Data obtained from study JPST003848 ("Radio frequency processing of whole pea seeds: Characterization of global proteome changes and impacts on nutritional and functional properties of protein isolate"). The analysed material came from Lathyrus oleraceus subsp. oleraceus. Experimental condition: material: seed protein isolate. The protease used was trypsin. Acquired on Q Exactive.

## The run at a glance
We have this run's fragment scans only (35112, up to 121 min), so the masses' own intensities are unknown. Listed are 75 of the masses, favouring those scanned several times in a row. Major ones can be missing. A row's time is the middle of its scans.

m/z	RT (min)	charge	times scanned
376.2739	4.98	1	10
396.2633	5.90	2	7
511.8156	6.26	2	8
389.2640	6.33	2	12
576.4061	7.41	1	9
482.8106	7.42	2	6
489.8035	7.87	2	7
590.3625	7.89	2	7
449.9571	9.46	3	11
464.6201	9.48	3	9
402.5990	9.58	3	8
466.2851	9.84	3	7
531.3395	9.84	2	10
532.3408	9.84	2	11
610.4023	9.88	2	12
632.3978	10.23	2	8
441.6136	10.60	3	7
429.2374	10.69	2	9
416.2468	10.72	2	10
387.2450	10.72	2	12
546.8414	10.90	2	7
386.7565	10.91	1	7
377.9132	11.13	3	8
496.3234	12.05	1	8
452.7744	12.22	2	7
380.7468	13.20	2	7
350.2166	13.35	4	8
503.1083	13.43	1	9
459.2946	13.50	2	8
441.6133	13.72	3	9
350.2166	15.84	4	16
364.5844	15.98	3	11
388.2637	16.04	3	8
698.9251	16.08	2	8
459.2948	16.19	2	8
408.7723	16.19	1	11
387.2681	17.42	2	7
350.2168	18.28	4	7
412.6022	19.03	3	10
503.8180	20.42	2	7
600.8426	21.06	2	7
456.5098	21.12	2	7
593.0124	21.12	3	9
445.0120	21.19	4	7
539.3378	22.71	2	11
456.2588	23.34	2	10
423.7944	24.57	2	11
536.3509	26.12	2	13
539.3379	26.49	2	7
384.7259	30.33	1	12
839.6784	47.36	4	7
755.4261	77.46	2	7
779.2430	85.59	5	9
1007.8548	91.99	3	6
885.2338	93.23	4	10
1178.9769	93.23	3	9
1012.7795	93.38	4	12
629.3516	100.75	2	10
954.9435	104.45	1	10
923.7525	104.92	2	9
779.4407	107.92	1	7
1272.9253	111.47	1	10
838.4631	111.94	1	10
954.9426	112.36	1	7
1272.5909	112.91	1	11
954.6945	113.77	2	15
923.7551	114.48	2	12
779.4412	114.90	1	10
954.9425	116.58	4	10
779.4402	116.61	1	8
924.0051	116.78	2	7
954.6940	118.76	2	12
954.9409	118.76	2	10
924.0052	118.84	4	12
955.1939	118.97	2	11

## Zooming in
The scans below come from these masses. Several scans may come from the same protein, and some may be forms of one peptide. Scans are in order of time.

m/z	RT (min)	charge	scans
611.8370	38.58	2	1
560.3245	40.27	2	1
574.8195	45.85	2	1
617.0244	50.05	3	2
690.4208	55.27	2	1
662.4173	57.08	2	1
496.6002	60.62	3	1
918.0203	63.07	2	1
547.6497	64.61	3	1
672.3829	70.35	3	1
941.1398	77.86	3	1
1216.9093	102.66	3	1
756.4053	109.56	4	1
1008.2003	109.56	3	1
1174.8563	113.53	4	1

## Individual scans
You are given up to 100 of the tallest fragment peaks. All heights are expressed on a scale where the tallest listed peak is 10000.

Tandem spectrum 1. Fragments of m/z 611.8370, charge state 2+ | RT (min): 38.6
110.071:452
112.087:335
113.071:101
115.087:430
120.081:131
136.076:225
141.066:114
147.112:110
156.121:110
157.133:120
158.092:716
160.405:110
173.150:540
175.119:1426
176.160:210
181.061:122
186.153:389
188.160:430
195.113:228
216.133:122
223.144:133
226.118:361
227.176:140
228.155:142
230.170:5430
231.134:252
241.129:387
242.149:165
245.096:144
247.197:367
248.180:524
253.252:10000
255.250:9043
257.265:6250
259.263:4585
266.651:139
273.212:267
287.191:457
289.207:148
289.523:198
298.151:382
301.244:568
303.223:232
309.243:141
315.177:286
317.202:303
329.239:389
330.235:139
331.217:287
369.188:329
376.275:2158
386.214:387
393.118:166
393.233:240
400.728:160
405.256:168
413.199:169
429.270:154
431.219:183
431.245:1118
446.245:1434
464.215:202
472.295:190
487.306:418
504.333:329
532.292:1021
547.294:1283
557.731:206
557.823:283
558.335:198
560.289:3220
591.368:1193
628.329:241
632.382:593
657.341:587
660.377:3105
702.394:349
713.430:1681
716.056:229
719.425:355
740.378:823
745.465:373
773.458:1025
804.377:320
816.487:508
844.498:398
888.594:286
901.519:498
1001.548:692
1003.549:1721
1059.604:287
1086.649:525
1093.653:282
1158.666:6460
Matched peaks:
cleaved tag	230.170
b4	660.377
y7-CH4SO	713.430
b2	446.245
y1	175.119
b3	547.294
b5	773.458
y1-NH3	158.092
a4	632.382
b7	901.519
b6	844.498
y4-CH4SO	386.214
a5	745.465
imm R-NH3	112.087
b1	331.217
y3-CH4SO	315.177
a1	303.223
Peptide: (tmt)-TDTLLAGM(ox)R, very likely

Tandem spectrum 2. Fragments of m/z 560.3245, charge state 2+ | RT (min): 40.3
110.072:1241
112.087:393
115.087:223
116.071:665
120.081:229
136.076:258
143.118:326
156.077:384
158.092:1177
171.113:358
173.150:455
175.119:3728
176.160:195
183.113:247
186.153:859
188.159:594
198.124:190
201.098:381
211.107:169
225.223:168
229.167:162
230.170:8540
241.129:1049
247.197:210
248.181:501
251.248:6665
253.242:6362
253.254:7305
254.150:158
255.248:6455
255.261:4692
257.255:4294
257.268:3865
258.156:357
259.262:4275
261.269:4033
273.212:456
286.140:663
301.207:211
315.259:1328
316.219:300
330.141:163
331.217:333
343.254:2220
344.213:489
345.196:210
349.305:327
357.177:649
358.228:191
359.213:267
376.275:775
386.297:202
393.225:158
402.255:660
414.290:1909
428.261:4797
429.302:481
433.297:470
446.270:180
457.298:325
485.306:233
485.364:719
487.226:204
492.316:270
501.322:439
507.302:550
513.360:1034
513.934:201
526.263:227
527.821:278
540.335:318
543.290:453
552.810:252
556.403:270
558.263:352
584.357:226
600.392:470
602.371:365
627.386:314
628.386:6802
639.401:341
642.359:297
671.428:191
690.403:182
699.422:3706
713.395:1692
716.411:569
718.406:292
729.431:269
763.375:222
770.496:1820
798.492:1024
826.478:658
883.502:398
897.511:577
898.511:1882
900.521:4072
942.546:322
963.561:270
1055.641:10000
Matched peaks:
cleaved tag	230.170
b4	628.386
y4-CH4SO	428.261
y1	175.119
b5	699.422
b1	343.254
b2	414.290
a6	770.496
y7-CH4SO	713.395
a1	315.259
y1-NH3	158.092
b3	513.360
b6	798.492
a3	485.364
a4	600.392
y5-CH4SO	543.290
imm R-NH3	112.087
y2-CH4SO	258.156
y6-CH4SO	642.359
a2	386.297
a5	671.428
Peptide: (tmt)-LAVDAVM(ox)R, very likely

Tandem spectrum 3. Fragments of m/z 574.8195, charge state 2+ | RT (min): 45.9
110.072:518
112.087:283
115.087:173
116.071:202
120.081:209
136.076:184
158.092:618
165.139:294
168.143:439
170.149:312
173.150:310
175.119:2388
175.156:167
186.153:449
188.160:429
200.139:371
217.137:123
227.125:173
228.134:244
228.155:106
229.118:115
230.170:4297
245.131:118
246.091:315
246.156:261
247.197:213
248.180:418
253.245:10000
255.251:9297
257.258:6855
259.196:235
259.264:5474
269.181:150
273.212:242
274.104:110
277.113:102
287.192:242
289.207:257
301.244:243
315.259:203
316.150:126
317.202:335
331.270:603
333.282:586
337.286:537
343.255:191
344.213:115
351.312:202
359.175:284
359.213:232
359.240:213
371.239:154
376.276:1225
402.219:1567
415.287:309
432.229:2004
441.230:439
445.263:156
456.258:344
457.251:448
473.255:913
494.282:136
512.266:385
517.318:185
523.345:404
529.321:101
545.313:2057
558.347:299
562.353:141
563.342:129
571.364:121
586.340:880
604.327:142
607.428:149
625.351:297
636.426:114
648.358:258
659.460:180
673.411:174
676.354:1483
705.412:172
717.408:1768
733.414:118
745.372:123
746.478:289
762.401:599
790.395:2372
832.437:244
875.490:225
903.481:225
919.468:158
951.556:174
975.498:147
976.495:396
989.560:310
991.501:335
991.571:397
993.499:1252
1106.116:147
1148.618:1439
Matched peaks:
cleaved tag	230.170
y1	175.119
b5	790.395
b3	545.313
b2	432.229
y6	717.408
b4	676.354
y1-NH3	158.092
a5	762.401
y4-NH3	456.258
b1	317.202
imm R-NH3	112.087
y2	246.156
a4	648.358
a1	289.207
y7	832.437
a6	875.490
b6	903.481
y3	359.240
a3	517.318
y5	604.327
Peptide: (tmt)-SDLMNIAR, near certain

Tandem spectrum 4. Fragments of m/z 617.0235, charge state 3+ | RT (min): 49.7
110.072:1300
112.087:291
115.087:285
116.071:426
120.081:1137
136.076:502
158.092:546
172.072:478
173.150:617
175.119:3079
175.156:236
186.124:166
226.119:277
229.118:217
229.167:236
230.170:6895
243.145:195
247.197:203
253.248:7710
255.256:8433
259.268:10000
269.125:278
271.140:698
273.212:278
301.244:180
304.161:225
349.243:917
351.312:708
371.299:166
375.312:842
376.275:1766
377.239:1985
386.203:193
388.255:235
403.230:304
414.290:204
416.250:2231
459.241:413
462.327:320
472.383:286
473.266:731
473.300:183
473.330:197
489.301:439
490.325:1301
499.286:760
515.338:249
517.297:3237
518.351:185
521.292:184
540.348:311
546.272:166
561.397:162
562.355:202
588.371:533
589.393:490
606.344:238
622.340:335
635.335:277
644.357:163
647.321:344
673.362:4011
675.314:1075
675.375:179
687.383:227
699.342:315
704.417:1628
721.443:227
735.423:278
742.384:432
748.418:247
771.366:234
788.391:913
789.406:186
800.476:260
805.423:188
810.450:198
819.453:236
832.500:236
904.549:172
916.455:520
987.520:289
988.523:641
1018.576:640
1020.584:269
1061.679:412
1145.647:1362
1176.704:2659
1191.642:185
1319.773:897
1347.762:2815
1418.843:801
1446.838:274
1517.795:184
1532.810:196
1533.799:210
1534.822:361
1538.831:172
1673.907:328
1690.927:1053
Matched peaks:
cleaved tag	230.170
y6	673.362
y1	175.119
b6	1176.704
b1	377.239
b4	704.417
y8	1145.647
b2	490.325
imm F	120.081
a1	349.243
y7	788.391
y1-NH3	158.092
b3	589.393
b5	1061.679
a2	462.327
imm R-NH3	112.087
y7-NH3	771.366
int VDK(tmt)D	687.383
a3	561.397
Peptide: (tmt)-FLVDK(tmt)DGQVVDR, near certain

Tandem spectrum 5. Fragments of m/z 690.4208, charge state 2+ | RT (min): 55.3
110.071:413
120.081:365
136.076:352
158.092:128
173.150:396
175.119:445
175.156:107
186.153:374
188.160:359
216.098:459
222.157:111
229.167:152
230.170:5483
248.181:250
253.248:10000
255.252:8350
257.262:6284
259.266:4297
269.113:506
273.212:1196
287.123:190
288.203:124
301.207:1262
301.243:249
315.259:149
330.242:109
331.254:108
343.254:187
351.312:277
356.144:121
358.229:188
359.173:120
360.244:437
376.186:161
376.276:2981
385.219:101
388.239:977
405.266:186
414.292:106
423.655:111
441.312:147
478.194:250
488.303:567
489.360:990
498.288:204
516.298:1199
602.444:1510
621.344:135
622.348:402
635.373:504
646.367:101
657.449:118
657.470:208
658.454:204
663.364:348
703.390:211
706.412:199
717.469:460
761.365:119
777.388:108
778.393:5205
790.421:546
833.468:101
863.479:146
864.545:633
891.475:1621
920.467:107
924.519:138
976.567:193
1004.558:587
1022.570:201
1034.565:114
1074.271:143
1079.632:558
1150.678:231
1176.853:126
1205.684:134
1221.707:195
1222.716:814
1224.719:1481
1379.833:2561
Matched peaks:
cleaved tag	230.170
b5	778.393
y1	376.276
prec	1379.833
b6	891.475
y3	602.444
b1	301.207
b3	516.298
a1	273.212
y2	489.360
b2	388.239
y5	864.545
b7	1004.558
a3	488.303
y7	1079.632
a4	635.373
y4	717.469
a2	360.244
imm F	120.081
b4	663.364
int SQFD	478.194
b3-H2O	498.288
a7	976.567
int FDL	376.186
a6	863.479
b5-NH3	761.365
Peptide: (tmt)-ASQFDLIK(tmt), near certain

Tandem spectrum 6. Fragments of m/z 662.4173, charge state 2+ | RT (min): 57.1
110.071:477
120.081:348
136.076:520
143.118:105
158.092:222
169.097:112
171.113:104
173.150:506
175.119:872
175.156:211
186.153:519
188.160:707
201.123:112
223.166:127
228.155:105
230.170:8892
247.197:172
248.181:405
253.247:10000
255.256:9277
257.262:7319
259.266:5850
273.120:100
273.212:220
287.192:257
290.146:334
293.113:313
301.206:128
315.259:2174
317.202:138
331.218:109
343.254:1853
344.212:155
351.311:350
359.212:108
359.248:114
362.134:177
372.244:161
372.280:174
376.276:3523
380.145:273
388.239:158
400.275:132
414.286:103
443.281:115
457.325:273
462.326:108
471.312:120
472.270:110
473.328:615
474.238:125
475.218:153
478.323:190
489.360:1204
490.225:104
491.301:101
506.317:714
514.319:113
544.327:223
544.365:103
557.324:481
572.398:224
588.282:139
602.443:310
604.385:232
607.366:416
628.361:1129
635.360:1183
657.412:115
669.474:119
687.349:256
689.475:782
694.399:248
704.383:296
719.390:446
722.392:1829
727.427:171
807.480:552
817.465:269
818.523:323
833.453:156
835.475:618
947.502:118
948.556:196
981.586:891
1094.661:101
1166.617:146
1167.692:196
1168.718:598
Matched peaks:
cleaved tag	230.170
y1	376.276
a1	315.259
b1	343.254
b4	722.392
y2	489.360
b3	635.360
y6	981.586
y4	689.475
b2	506.317
b5	835.475
a5	807.480
imm Y	136.076
a3	607.366
y5	818.523
y3	602.443
b4-H2O	704.383
int YES	380.145
b5-H2O	817.465
a4	694.399
b6	948.556
a2	478.323
int YES-H2O	362.134
y1-NH3	359.248
Peptide: (tmt)-IYESIIK(tmt), near certain

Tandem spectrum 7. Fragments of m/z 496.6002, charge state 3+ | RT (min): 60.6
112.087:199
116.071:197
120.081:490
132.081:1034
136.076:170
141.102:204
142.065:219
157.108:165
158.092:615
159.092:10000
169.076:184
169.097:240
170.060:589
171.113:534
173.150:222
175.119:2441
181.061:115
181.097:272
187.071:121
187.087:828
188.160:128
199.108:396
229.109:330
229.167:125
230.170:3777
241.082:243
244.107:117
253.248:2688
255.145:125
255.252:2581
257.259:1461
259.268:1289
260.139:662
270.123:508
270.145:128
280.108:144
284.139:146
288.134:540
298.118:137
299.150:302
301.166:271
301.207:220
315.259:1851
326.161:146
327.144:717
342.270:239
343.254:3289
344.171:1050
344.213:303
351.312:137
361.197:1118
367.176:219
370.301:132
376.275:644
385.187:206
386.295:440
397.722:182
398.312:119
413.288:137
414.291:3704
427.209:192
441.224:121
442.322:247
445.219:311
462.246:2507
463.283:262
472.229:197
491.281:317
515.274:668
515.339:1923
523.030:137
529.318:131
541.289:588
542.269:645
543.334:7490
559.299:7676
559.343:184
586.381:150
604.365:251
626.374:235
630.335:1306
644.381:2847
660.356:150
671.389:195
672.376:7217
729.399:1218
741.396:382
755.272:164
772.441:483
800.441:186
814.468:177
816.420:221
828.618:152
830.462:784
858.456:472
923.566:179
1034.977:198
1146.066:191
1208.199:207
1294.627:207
Matched peaks:
imm W	159.092
y4	559.299
b3	543.334
b4	672.376
cleaved tag	230.170
b2	414.291
b1	343.254
a4	644.381
y3	462.246
y1	175.119
a3	515.339
a1	315.259
y5	630.335
y2	361.197
y2-NH3	344.171
a5	830.462
int TW-CO	260.139
y4-NH3	542.269
y1-NH3	158.092
y4-H2O	541.289
int TW	288.134
int PT-CO	171.113
int TW-H2O	270.123
b5	858.456
a2	386.295
int PT	199.108
y3-NH3	445.219
int PT-H2O	181.097
int AP	169.097
y6	816.420
int PTW-H2O	367.176
int PTW	385.187
int AP-CO	141.102
imm R-NH3	112.087
y1-H2O	157.108
int APT	270.145
Peptide: (tmt)-IAEEWAPTWR, near certain

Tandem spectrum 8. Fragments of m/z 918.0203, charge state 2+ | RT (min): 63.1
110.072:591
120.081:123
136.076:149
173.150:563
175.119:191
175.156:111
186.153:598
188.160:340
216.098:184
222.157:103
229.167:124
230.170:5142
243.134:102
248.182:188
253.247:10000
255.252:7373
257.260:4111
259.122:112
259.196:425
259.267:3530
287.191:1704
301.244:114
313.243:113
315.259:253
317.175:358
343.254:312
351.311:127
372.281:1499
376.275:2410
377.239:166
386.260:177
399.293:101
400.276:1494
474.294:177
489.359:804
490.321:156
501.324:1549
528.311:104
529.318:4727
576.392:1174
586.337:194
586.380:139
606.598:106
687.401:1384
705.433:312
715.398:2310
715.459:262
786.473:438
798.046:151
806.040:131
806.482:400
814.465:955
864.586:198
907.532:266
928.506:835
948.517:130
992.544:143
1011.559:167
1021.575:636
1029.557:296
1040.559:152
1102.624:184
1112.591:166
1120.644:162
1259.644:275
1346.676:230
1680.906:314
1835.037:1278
Matched peaks:
cleaved tag	230.170
b3	529.318
y1	376.275
b4	715.398
b1	287.191
a3	501.324
a2	372.281
b2	400.276
a4	687.401
prec	1835.037
y3	576.392
b5	814.465
b6	928.506
y2	489.359
y7	1021.575
a5	786.473
a1	259.196
y5	806.482
y4	705.433
b7	1029.557
b9	1259.644
y6	907.532
b10	1346.676
y8-H2O	1102.624
b8-H2O	1112.591
y8	1120.644
Peptide: (tmt)-GLEWVNTTESLK(tmt), near certain

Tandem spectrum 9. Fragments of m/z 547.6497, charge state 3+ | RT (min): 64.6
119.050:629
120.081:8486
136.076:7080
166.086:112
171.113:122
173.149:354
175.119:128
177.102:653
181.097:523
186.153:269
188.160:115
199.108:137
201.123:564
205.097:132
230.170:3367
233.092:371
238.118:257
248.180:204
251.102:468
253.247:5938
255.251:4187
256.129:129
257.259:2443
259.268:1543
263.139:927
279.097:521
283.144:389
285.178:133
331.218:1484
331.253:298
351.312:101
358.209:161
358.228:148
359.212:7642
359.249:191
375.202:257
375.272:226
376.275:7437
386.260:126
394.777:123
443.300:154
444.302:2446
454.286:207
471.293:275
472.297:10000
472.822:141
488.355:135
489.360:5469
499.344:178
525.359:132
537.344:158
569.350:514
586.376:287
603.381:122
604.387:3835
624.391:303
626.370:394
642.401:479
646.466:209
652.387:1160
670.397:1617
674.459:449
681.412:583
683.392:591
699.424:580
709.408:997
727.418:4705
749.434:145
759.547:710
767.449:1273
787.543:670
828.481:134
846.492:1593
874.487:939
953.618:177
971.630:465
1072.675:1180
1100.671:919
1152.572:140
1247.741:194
Matched peaks:
b2	472.297
imm F	120.081
b1	359.212
y1	376.275
imm Y	136.076
y2	489.360
b5	727.418
y3	604.387
cleaved tag	230.170
a2	444.302
b4	670.397
a6	846.492
a1	331.218
y4	767.449
b4-H2O	652.387
b5-H2O	709.408
b6	874.487
int GF-CO	177.102
a5	699.424
int PT-H2O	181.097
int YD	279.097
b3	569.350
a4	642.401
int YD-CO	251.102
y3-H2O	586.376
int PTG-H2O	238.118
b2-H2O	454.286
y1-NH3	359.249
y4-H2O	749.434
b8	1152.572
int PT	199.108
int GF	205.097
int PTG	256.129
int PT-CO	171.113
Peptide: (tmt)-EIPTGFYDIK(tmt), near certain

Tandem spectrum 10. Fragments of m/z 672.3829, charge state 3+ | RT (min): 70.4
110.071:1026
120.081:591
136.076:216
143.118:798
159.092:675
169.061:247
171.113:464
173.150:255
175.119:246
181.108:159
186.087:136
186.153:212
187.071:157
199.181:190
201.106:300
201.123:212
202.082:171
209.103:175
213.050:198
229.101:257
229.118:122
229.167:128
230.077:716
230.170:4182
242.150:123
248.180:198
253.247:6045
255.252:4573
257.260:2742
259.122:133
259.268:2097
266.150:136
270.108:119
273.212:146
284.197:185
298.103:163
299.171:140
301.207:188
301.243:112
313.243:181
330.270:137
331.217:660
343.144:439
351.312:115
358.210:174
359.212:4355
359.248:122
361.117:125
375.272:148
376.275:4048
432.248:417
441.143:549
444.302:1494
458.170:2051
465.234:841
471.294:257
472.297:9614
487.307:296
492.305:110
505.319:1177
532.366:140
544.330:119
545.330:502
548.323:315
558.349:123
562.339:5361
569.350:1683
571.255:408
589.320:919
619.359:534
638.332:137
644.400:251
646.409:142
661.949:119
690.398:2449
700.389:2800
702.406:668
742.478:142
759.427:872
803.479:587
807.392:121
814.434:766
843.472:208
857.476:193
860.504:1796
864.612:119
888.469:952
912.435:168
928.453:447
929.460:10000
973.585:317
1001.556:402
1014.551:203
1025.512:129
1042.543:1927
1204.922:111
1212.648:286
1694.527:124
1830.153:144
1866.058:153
Matched peaks:
b6	929.460
b2	472.297
y3	562.339
b1	359.212
cleaved tag	230.170
y1	376.275
b4	700.389
y4	690.398
int PMND	458.170
b7	1042.543
y6	860.504
b3	569.350
a2	444.302
y2	505.319
int IG-CO	143.118
b5	814.434
int ND	230.077
a1	331.217
y5	803.479
int IG	171.113
int PMN	343.144
int PMNDL	571.255
y7	973.585
int PM-CO	201.106
y2-H2O	487.307
b9	1212.648
int PM	229.101
int GE-H2O	169.061
int DL-CO	201.123
y6-NH3	843.472
a7	1014.551
int LIG	284.197
int ND-CO	202.082
b6-NH3	912.435
int GE	187.071
int GLQ	299.171
int QG	186.087
b7-NH3	1025.512
int MND	361.117
int LQ	242.150
int DL	229.118
y1-NH3	359.248
y3-H2O	544.330
Peptide: (tmt)-EIPMNDLIGLQGEK(tmt), near certain

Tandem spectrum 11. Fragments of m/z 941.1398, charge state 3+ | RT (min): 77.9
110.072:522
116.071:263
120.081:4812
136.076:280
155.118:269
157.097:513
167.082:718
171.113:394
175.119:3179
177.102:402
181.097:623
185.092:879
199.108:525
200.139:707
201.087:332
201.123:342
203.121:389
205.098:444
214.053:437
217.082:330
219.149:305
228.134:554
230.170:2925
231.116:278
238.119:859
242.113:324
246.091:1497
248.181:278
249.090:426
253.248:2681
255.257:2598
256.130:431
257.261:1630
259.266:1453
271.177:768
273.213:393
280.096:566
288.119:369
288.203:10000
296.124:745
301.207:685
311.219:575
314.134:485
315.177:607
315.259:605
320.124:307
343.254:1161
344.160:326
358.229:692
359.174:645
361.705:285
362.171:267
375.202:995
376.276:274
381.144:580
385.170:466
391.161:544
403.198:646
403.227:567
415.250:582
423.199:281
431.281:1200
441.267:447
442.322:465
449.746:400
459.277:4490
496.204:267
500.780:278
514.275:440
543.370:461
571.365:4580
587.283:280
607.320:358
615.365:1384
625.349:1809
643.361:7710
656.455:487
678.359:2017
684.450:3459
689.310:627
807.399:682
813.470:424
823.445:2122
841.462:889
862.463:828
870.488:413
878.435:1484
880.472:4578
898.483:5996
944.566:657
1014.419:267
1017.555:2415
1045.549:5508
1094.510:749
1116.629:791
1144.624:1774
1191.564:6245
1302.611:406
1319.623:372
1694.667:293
Matched peaks:
y2	288.203
b5	643.361
y11	1191.564
b8	898.483
b9	1045.549
imm F	120.081
b8-H2O	880.472
b3	459.277
y1	175.119
cleaved tag	230.170
a9	1017.555
b7-H2O	823.445
y6	678.359
b5-H2O	625.349
b10	1144.624
int MN	246.091
y8	878.435
a5	615.365
a3	431.281
b7	841.462
int PS	185.092
int GTP-H2O	238.119
a10	1116.629
y2-NH3	271.177
y10	1094.510
int PSE-H2O	296.124
int PS-H2O	167.082
int NL-CO	200.139
b2	358.229
b1	301.207
y7	807.399
int PTGF	403.198
int MNL	359.174
int TP-H2O	181.097
y3	403.227
int NL	228.134
int AGFD	391.161
int TP	199.108
int PS-CO	157.097
int PSE	314.134
int PSEA	385.170
b3-H2O	441.267
int GF	205.098
int GTP	256.130
a7	813.470
a8	870.488
int GF-CO	177.102
int TP-CO	171.113
a1	273.213
int VM-CO	203.121
y12	1319.623
int SEA	288.119
y5	607.320
int EA	201.087
int SE	217.082
int GFD	320.124
y11-H2O^2+	587.283
int VM	231.116
Peptide: (tmt)-AGTPSPTGFVMNLQPSEAEAGFDIR, near certain

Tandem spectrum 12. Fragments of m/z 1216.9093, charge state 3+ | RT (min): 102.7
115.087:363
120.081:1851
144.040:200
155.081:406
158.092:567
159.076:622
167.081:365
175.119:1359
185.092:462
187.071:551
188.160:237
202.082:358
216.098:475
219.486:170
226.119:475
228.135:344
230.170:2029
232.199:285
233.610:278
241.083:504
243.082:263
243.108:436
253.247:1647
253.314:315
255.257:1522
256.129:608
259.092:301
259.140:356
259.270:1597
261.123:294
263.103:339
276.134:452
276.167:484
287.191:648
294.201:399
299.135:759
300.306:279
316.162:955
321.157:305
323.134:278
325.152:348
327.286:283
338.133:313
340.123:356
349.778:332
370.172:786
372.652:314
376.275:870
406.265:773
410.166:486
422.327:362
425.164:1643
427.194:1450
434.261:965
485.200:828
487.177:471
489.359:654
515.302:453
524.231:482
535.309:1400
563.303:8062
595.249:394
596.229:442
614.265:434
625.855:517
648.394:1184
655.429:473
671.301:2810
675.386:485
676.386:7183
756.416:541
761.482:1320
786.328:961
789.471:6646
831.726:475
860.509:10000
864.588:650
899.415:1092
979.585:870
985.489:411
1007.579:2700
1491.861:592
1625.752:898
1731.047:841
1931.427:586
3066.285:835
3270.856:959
Matched peaks:
b6	860.509
b3	563.303
b4	676.386
b5	789.471
y5	671.301
b7	1007.579
cleaved tag	230.170
imm F	120.081
y3	425.164
int PSNQ	427.194
a3	535.309
y1	175.119
a5	761.482
a4	648.394
y7	899.415
b2	434.261
y6	786.328
a7	979.585
int PGTND	485.200
int PGTN	370.172
a2	406.265
int PSN	299.135
b1	287.191
int GT	159.076
int PGT	256.129
y1-NH3	158.092
int GE	187.071
int EE-H2O	241.083
y2	276.167
y4	524.231
int TN	216.098
int PS	185.092
int QF	276.134
int NQ	243.108
int PG	155.081
int PS-H2O	167.081
int SN	202.082
y2-NH3	259.140
int DF	263.103
int EE	259.092
Peptide: [+229.1629]-GFEILAFPSNQFGEEEPGTNDQILDFVC[+45.9877]TR, very likely

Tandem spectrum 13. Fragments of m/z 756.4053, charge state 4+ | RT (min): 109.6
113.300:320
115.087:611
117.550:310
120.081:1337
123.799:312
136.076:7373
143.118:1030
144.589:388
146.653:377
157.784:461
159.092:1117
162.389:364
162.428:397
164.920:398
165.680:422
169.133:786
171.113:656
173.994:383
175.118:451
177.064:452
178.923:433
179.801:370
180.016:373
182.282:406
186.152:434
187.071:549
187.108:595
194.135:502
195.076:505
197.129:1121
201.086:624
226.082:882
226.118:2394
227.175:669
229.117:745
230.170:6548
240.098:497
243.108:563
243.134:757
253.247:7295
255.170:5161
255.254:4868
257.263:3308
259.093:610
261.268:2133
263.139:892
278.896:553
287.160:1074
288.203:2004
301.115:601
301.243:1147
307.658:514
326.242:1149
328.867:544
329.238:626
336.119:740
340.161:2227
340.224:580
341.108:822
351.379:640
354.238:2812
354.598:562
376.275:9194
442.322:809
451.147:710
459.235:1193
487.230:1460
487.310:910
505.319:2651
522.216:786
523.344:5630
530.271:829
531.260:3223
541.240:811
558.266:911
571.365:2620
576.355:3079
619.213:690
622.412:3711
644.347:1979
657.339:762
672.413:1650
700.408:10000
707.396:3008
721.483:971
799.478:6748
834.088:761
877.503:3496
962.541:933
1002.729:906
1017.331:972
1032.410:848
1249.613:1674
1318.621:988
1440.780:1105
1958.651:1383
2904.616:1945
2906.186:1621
Matched peaks:
b4	700.408
y1	376.275
imm Y	136.076
b5	799.478
cleaved tag	230.170
y6	877.503
y3	576.355
y4	707.396
y2	505.319
b3	571.365
b9	1249.613
a4	672.413
a1	301.243
b6	962.541
y2-H2O	487.310
b2	442.322
int YGD	336.119
int YGDD	451.147
b1	329.238
Peptide: (tmt)-VLEEVYGDDVEELDVLVGLMAEK(tmt), near certain

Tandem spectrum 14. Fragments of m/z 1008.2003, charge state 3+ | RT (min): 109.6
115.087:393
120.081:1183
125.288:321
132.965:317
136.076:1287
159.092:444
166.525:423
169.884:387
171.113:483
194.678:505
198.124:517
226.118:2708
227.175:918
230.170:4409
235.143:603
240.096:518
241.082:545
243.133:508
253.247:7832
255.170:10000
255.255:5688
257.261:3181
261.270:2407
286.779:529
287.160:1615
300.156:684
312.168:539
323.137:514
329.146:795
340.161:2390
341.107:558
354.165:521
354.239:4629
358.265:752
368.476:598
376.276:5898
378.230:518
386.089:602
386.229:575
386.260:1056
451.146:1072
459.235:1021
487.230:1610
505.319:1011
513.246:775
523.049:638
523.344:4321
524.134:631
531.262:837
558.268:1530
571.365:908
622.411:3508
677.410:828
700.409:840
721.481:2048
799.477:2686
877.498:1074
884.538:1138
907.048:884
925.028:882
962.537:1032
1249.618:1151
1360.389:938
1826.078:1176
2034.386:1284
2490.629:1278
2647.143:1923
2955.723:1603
The same neutral mass as scan 13, at another charge and at about the same time. Shared peaks include scan 13's b3, b4, b5, b6, b9, y1, y2 and y6.
Matched peaks:
y1	376.276
cleaved tag	230.170
b5	799.477
imm Y	136.076
b9	1249.618
y6	877.498
b6	962.537
y2	505.319
b3	571.365
b4	700.409
y1-H2O	358.265
Peptide: (tmt)-VLEEVYGDDVEELDVLVGLMAEK(tmt), very likely

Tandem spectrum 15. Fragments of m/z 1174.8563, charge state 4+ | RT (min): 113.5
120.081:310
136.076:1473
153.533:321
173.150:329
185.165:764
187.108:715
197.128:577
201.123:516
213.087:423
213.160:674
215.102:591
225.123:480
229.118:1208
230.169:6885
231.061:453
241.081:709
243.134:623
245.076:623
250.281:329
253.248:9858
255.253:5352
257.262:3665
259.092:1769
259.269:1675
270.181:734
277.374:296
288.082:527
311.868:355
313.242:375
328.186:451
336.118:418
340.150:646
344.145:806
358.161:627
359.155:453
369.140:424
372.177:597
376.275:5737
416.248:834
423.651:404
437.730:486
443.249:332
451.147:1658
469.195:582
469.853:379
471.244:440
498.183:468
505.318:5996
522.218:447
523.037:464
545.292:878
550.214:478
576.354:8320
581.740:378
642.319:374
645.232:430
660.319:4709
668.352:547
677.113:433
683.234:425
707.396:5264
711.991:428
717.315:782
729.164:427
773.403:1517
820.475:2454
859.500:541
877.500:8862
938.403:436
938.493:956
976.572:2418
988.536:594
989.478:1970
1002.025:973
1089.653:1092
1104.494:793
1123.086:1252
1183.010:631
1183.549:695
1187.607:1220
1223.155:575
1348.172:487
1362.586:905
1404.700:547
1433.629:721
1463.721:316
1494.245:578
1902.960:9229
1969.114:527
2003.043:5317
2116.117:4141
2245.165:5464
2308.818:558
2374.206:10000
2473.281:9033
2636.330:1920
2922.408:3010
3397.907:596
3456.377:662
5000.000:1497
Relative to scan 13, this peptide measures about 1673.80 Da heavier. Recurring here: that scan's y1, y2, y3, y4 and y6. Shifted by that mass: that scan's b1 to 2003.043 (b13 here), b2 to 2116.117 (b14 here), b3 to 2245.165 (b15 here), b4 to 2374.206 (b16 here), b5 to 2473.281 (b17 here).
Matched peaks:
b16	2374.206
y30-H2O^2+	1902.960
b17	2473.281
y6	877.500
y3	576.354
cleaved tag	230.169
y2	505.318
y1	376.275
b15	2245.165
b13	2003.043
y4	707.396
b3	660.319
b14	2116.117
y5	820.475
y7	976.572
b6	989.478
b18	2636.330
int EE	259.092
int YGDD	451.147
b4	773.403
imm Y	136.076
b15^2+	1123.086
b16^2+	1187.607
int DL	229.118
y8	1089.653
b13^2+	1002.025
b9	1362.586
b2	545.292
b1	416.248
int DVE	344.145
b7	1104.494
int VL-CO	185.165
int LVG	270.181
b10	1433.629
int DV-CO	187.108
int EE-H2O	241.081
int VL	213.160
int EDL-H2O	340.150
int EDL	358.161
int LE	243.134
int ED	245.076
int LEE	372.177
int DV	215.102
b20^2+	1404.700
int GDD	288.082
int DL-CO	201.123
int LE-H2O	225.123
int DD	231.061
int LDV	328.186
int VLEE	471.244
int YGD	336.118
Peptide: (tmt)-WEDLTDDEEAIK(tmt)VLEEVYGDDVEELDVLVGLMAEK(tmt), near certain

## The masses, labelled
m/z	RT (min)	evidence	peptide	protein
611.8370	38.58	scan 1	(tmt)-TDTLLAGM(ox)R	alphaDOX1
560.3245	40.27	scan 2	(tmt)-LAVDAVM(ox)R	CCT-beta (A0A9D4XY30)
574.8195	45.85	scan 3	(tmt)-SDLMNIAR	CCT-beta (A0A9D4XY30)
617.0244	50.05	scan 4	(tmt)-FLVDK(tmt)DGQVVDR	Glutathione peroxidase (A0A9D4VI11)
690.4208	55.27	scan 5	(tmt)-ASQFDLIK(tmt)	N-acyl-aliphatic-L-amino acid amidohydrolase (A0A9D5A6G7)
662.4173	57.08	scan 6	(tmt)-IYESIIK(tmt)	N-acyl-aliphatic-L-amino acid amidohydrolase (A0A9D5A6G7)
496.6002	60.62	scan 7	(tmt)-IAEEWAPTWR	N-acyl-aliphatic-L-amino acid amidohydrolase (A0A9D5A6G7)
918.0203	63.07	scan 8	(tmt)-GLEWVNTTESLK(tmt)	alphaDOX1
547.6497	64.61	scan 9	(tmt)-EIPTGFYDIK(tmt)	alphaDOX1
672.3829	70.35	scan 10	(tmt)-EIPMNDLIGLQGEK(tmt)	alphaDOX1
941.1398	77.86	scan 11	(tmt)-AGTPSPTGFVMNLQPSEAEAGFDIR	N-acyl-aliphatic-L-amino acid amidohydrolase (A0A9D5A6G7)
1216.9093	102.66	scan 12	[+229.1629]-GFEILAFPSNQFGEEEPGTNDQILDFVC[+45.9877]TR	Glutathione peroxidase (A0A9D4VI11)
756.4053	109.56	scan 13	(tmt)-VLEEVYGDDVEELDVLVGLMAEK(tmt)	alphaDOX1
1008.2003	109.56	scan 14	(tmt)-VLEEVYGDDVEELDVLVGLMAEK(tmt)	alphaDOX1
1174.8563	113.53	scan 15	(tmt)-WEDLTDDEEAIK(tmt)VLEEVYGDDVEELDVLVGLMAEK(tmt)	alphaDOX1

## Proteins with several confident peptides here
- Scans 1, 8, 9, 10, 13, 14 and 15: 6 peptides of Alpha-dioxygenase PIOX (alphaDOX1, Q5GQ66). These scans cover residues 204-213, 333-341, 420-433, 514-548 and 590-601 of its 643 residues.
- Scans 2 and 3: 2 peptides of CCT-beta (KIW84_034237, A0A9D4XY30). These scans cover residues 152-159 and 177-184 of its 527 residues.
- Scans 4 and 12: 2 peptides of Glutathione peroxidase (KIW84_070886, A0A9D4VI11). These scans cover residues 65-94 and 138-149 of its 170 residues.
- Scans 5, 6, 7 and 11: 4 peptides of N-acyl-aliphatic-L-amino acid amidohydrolase (KIW84_063188, A0A9D5A6G7). These scans cover residues 251-258, 277-301, 315-324 and 425-431 of its 449 residues.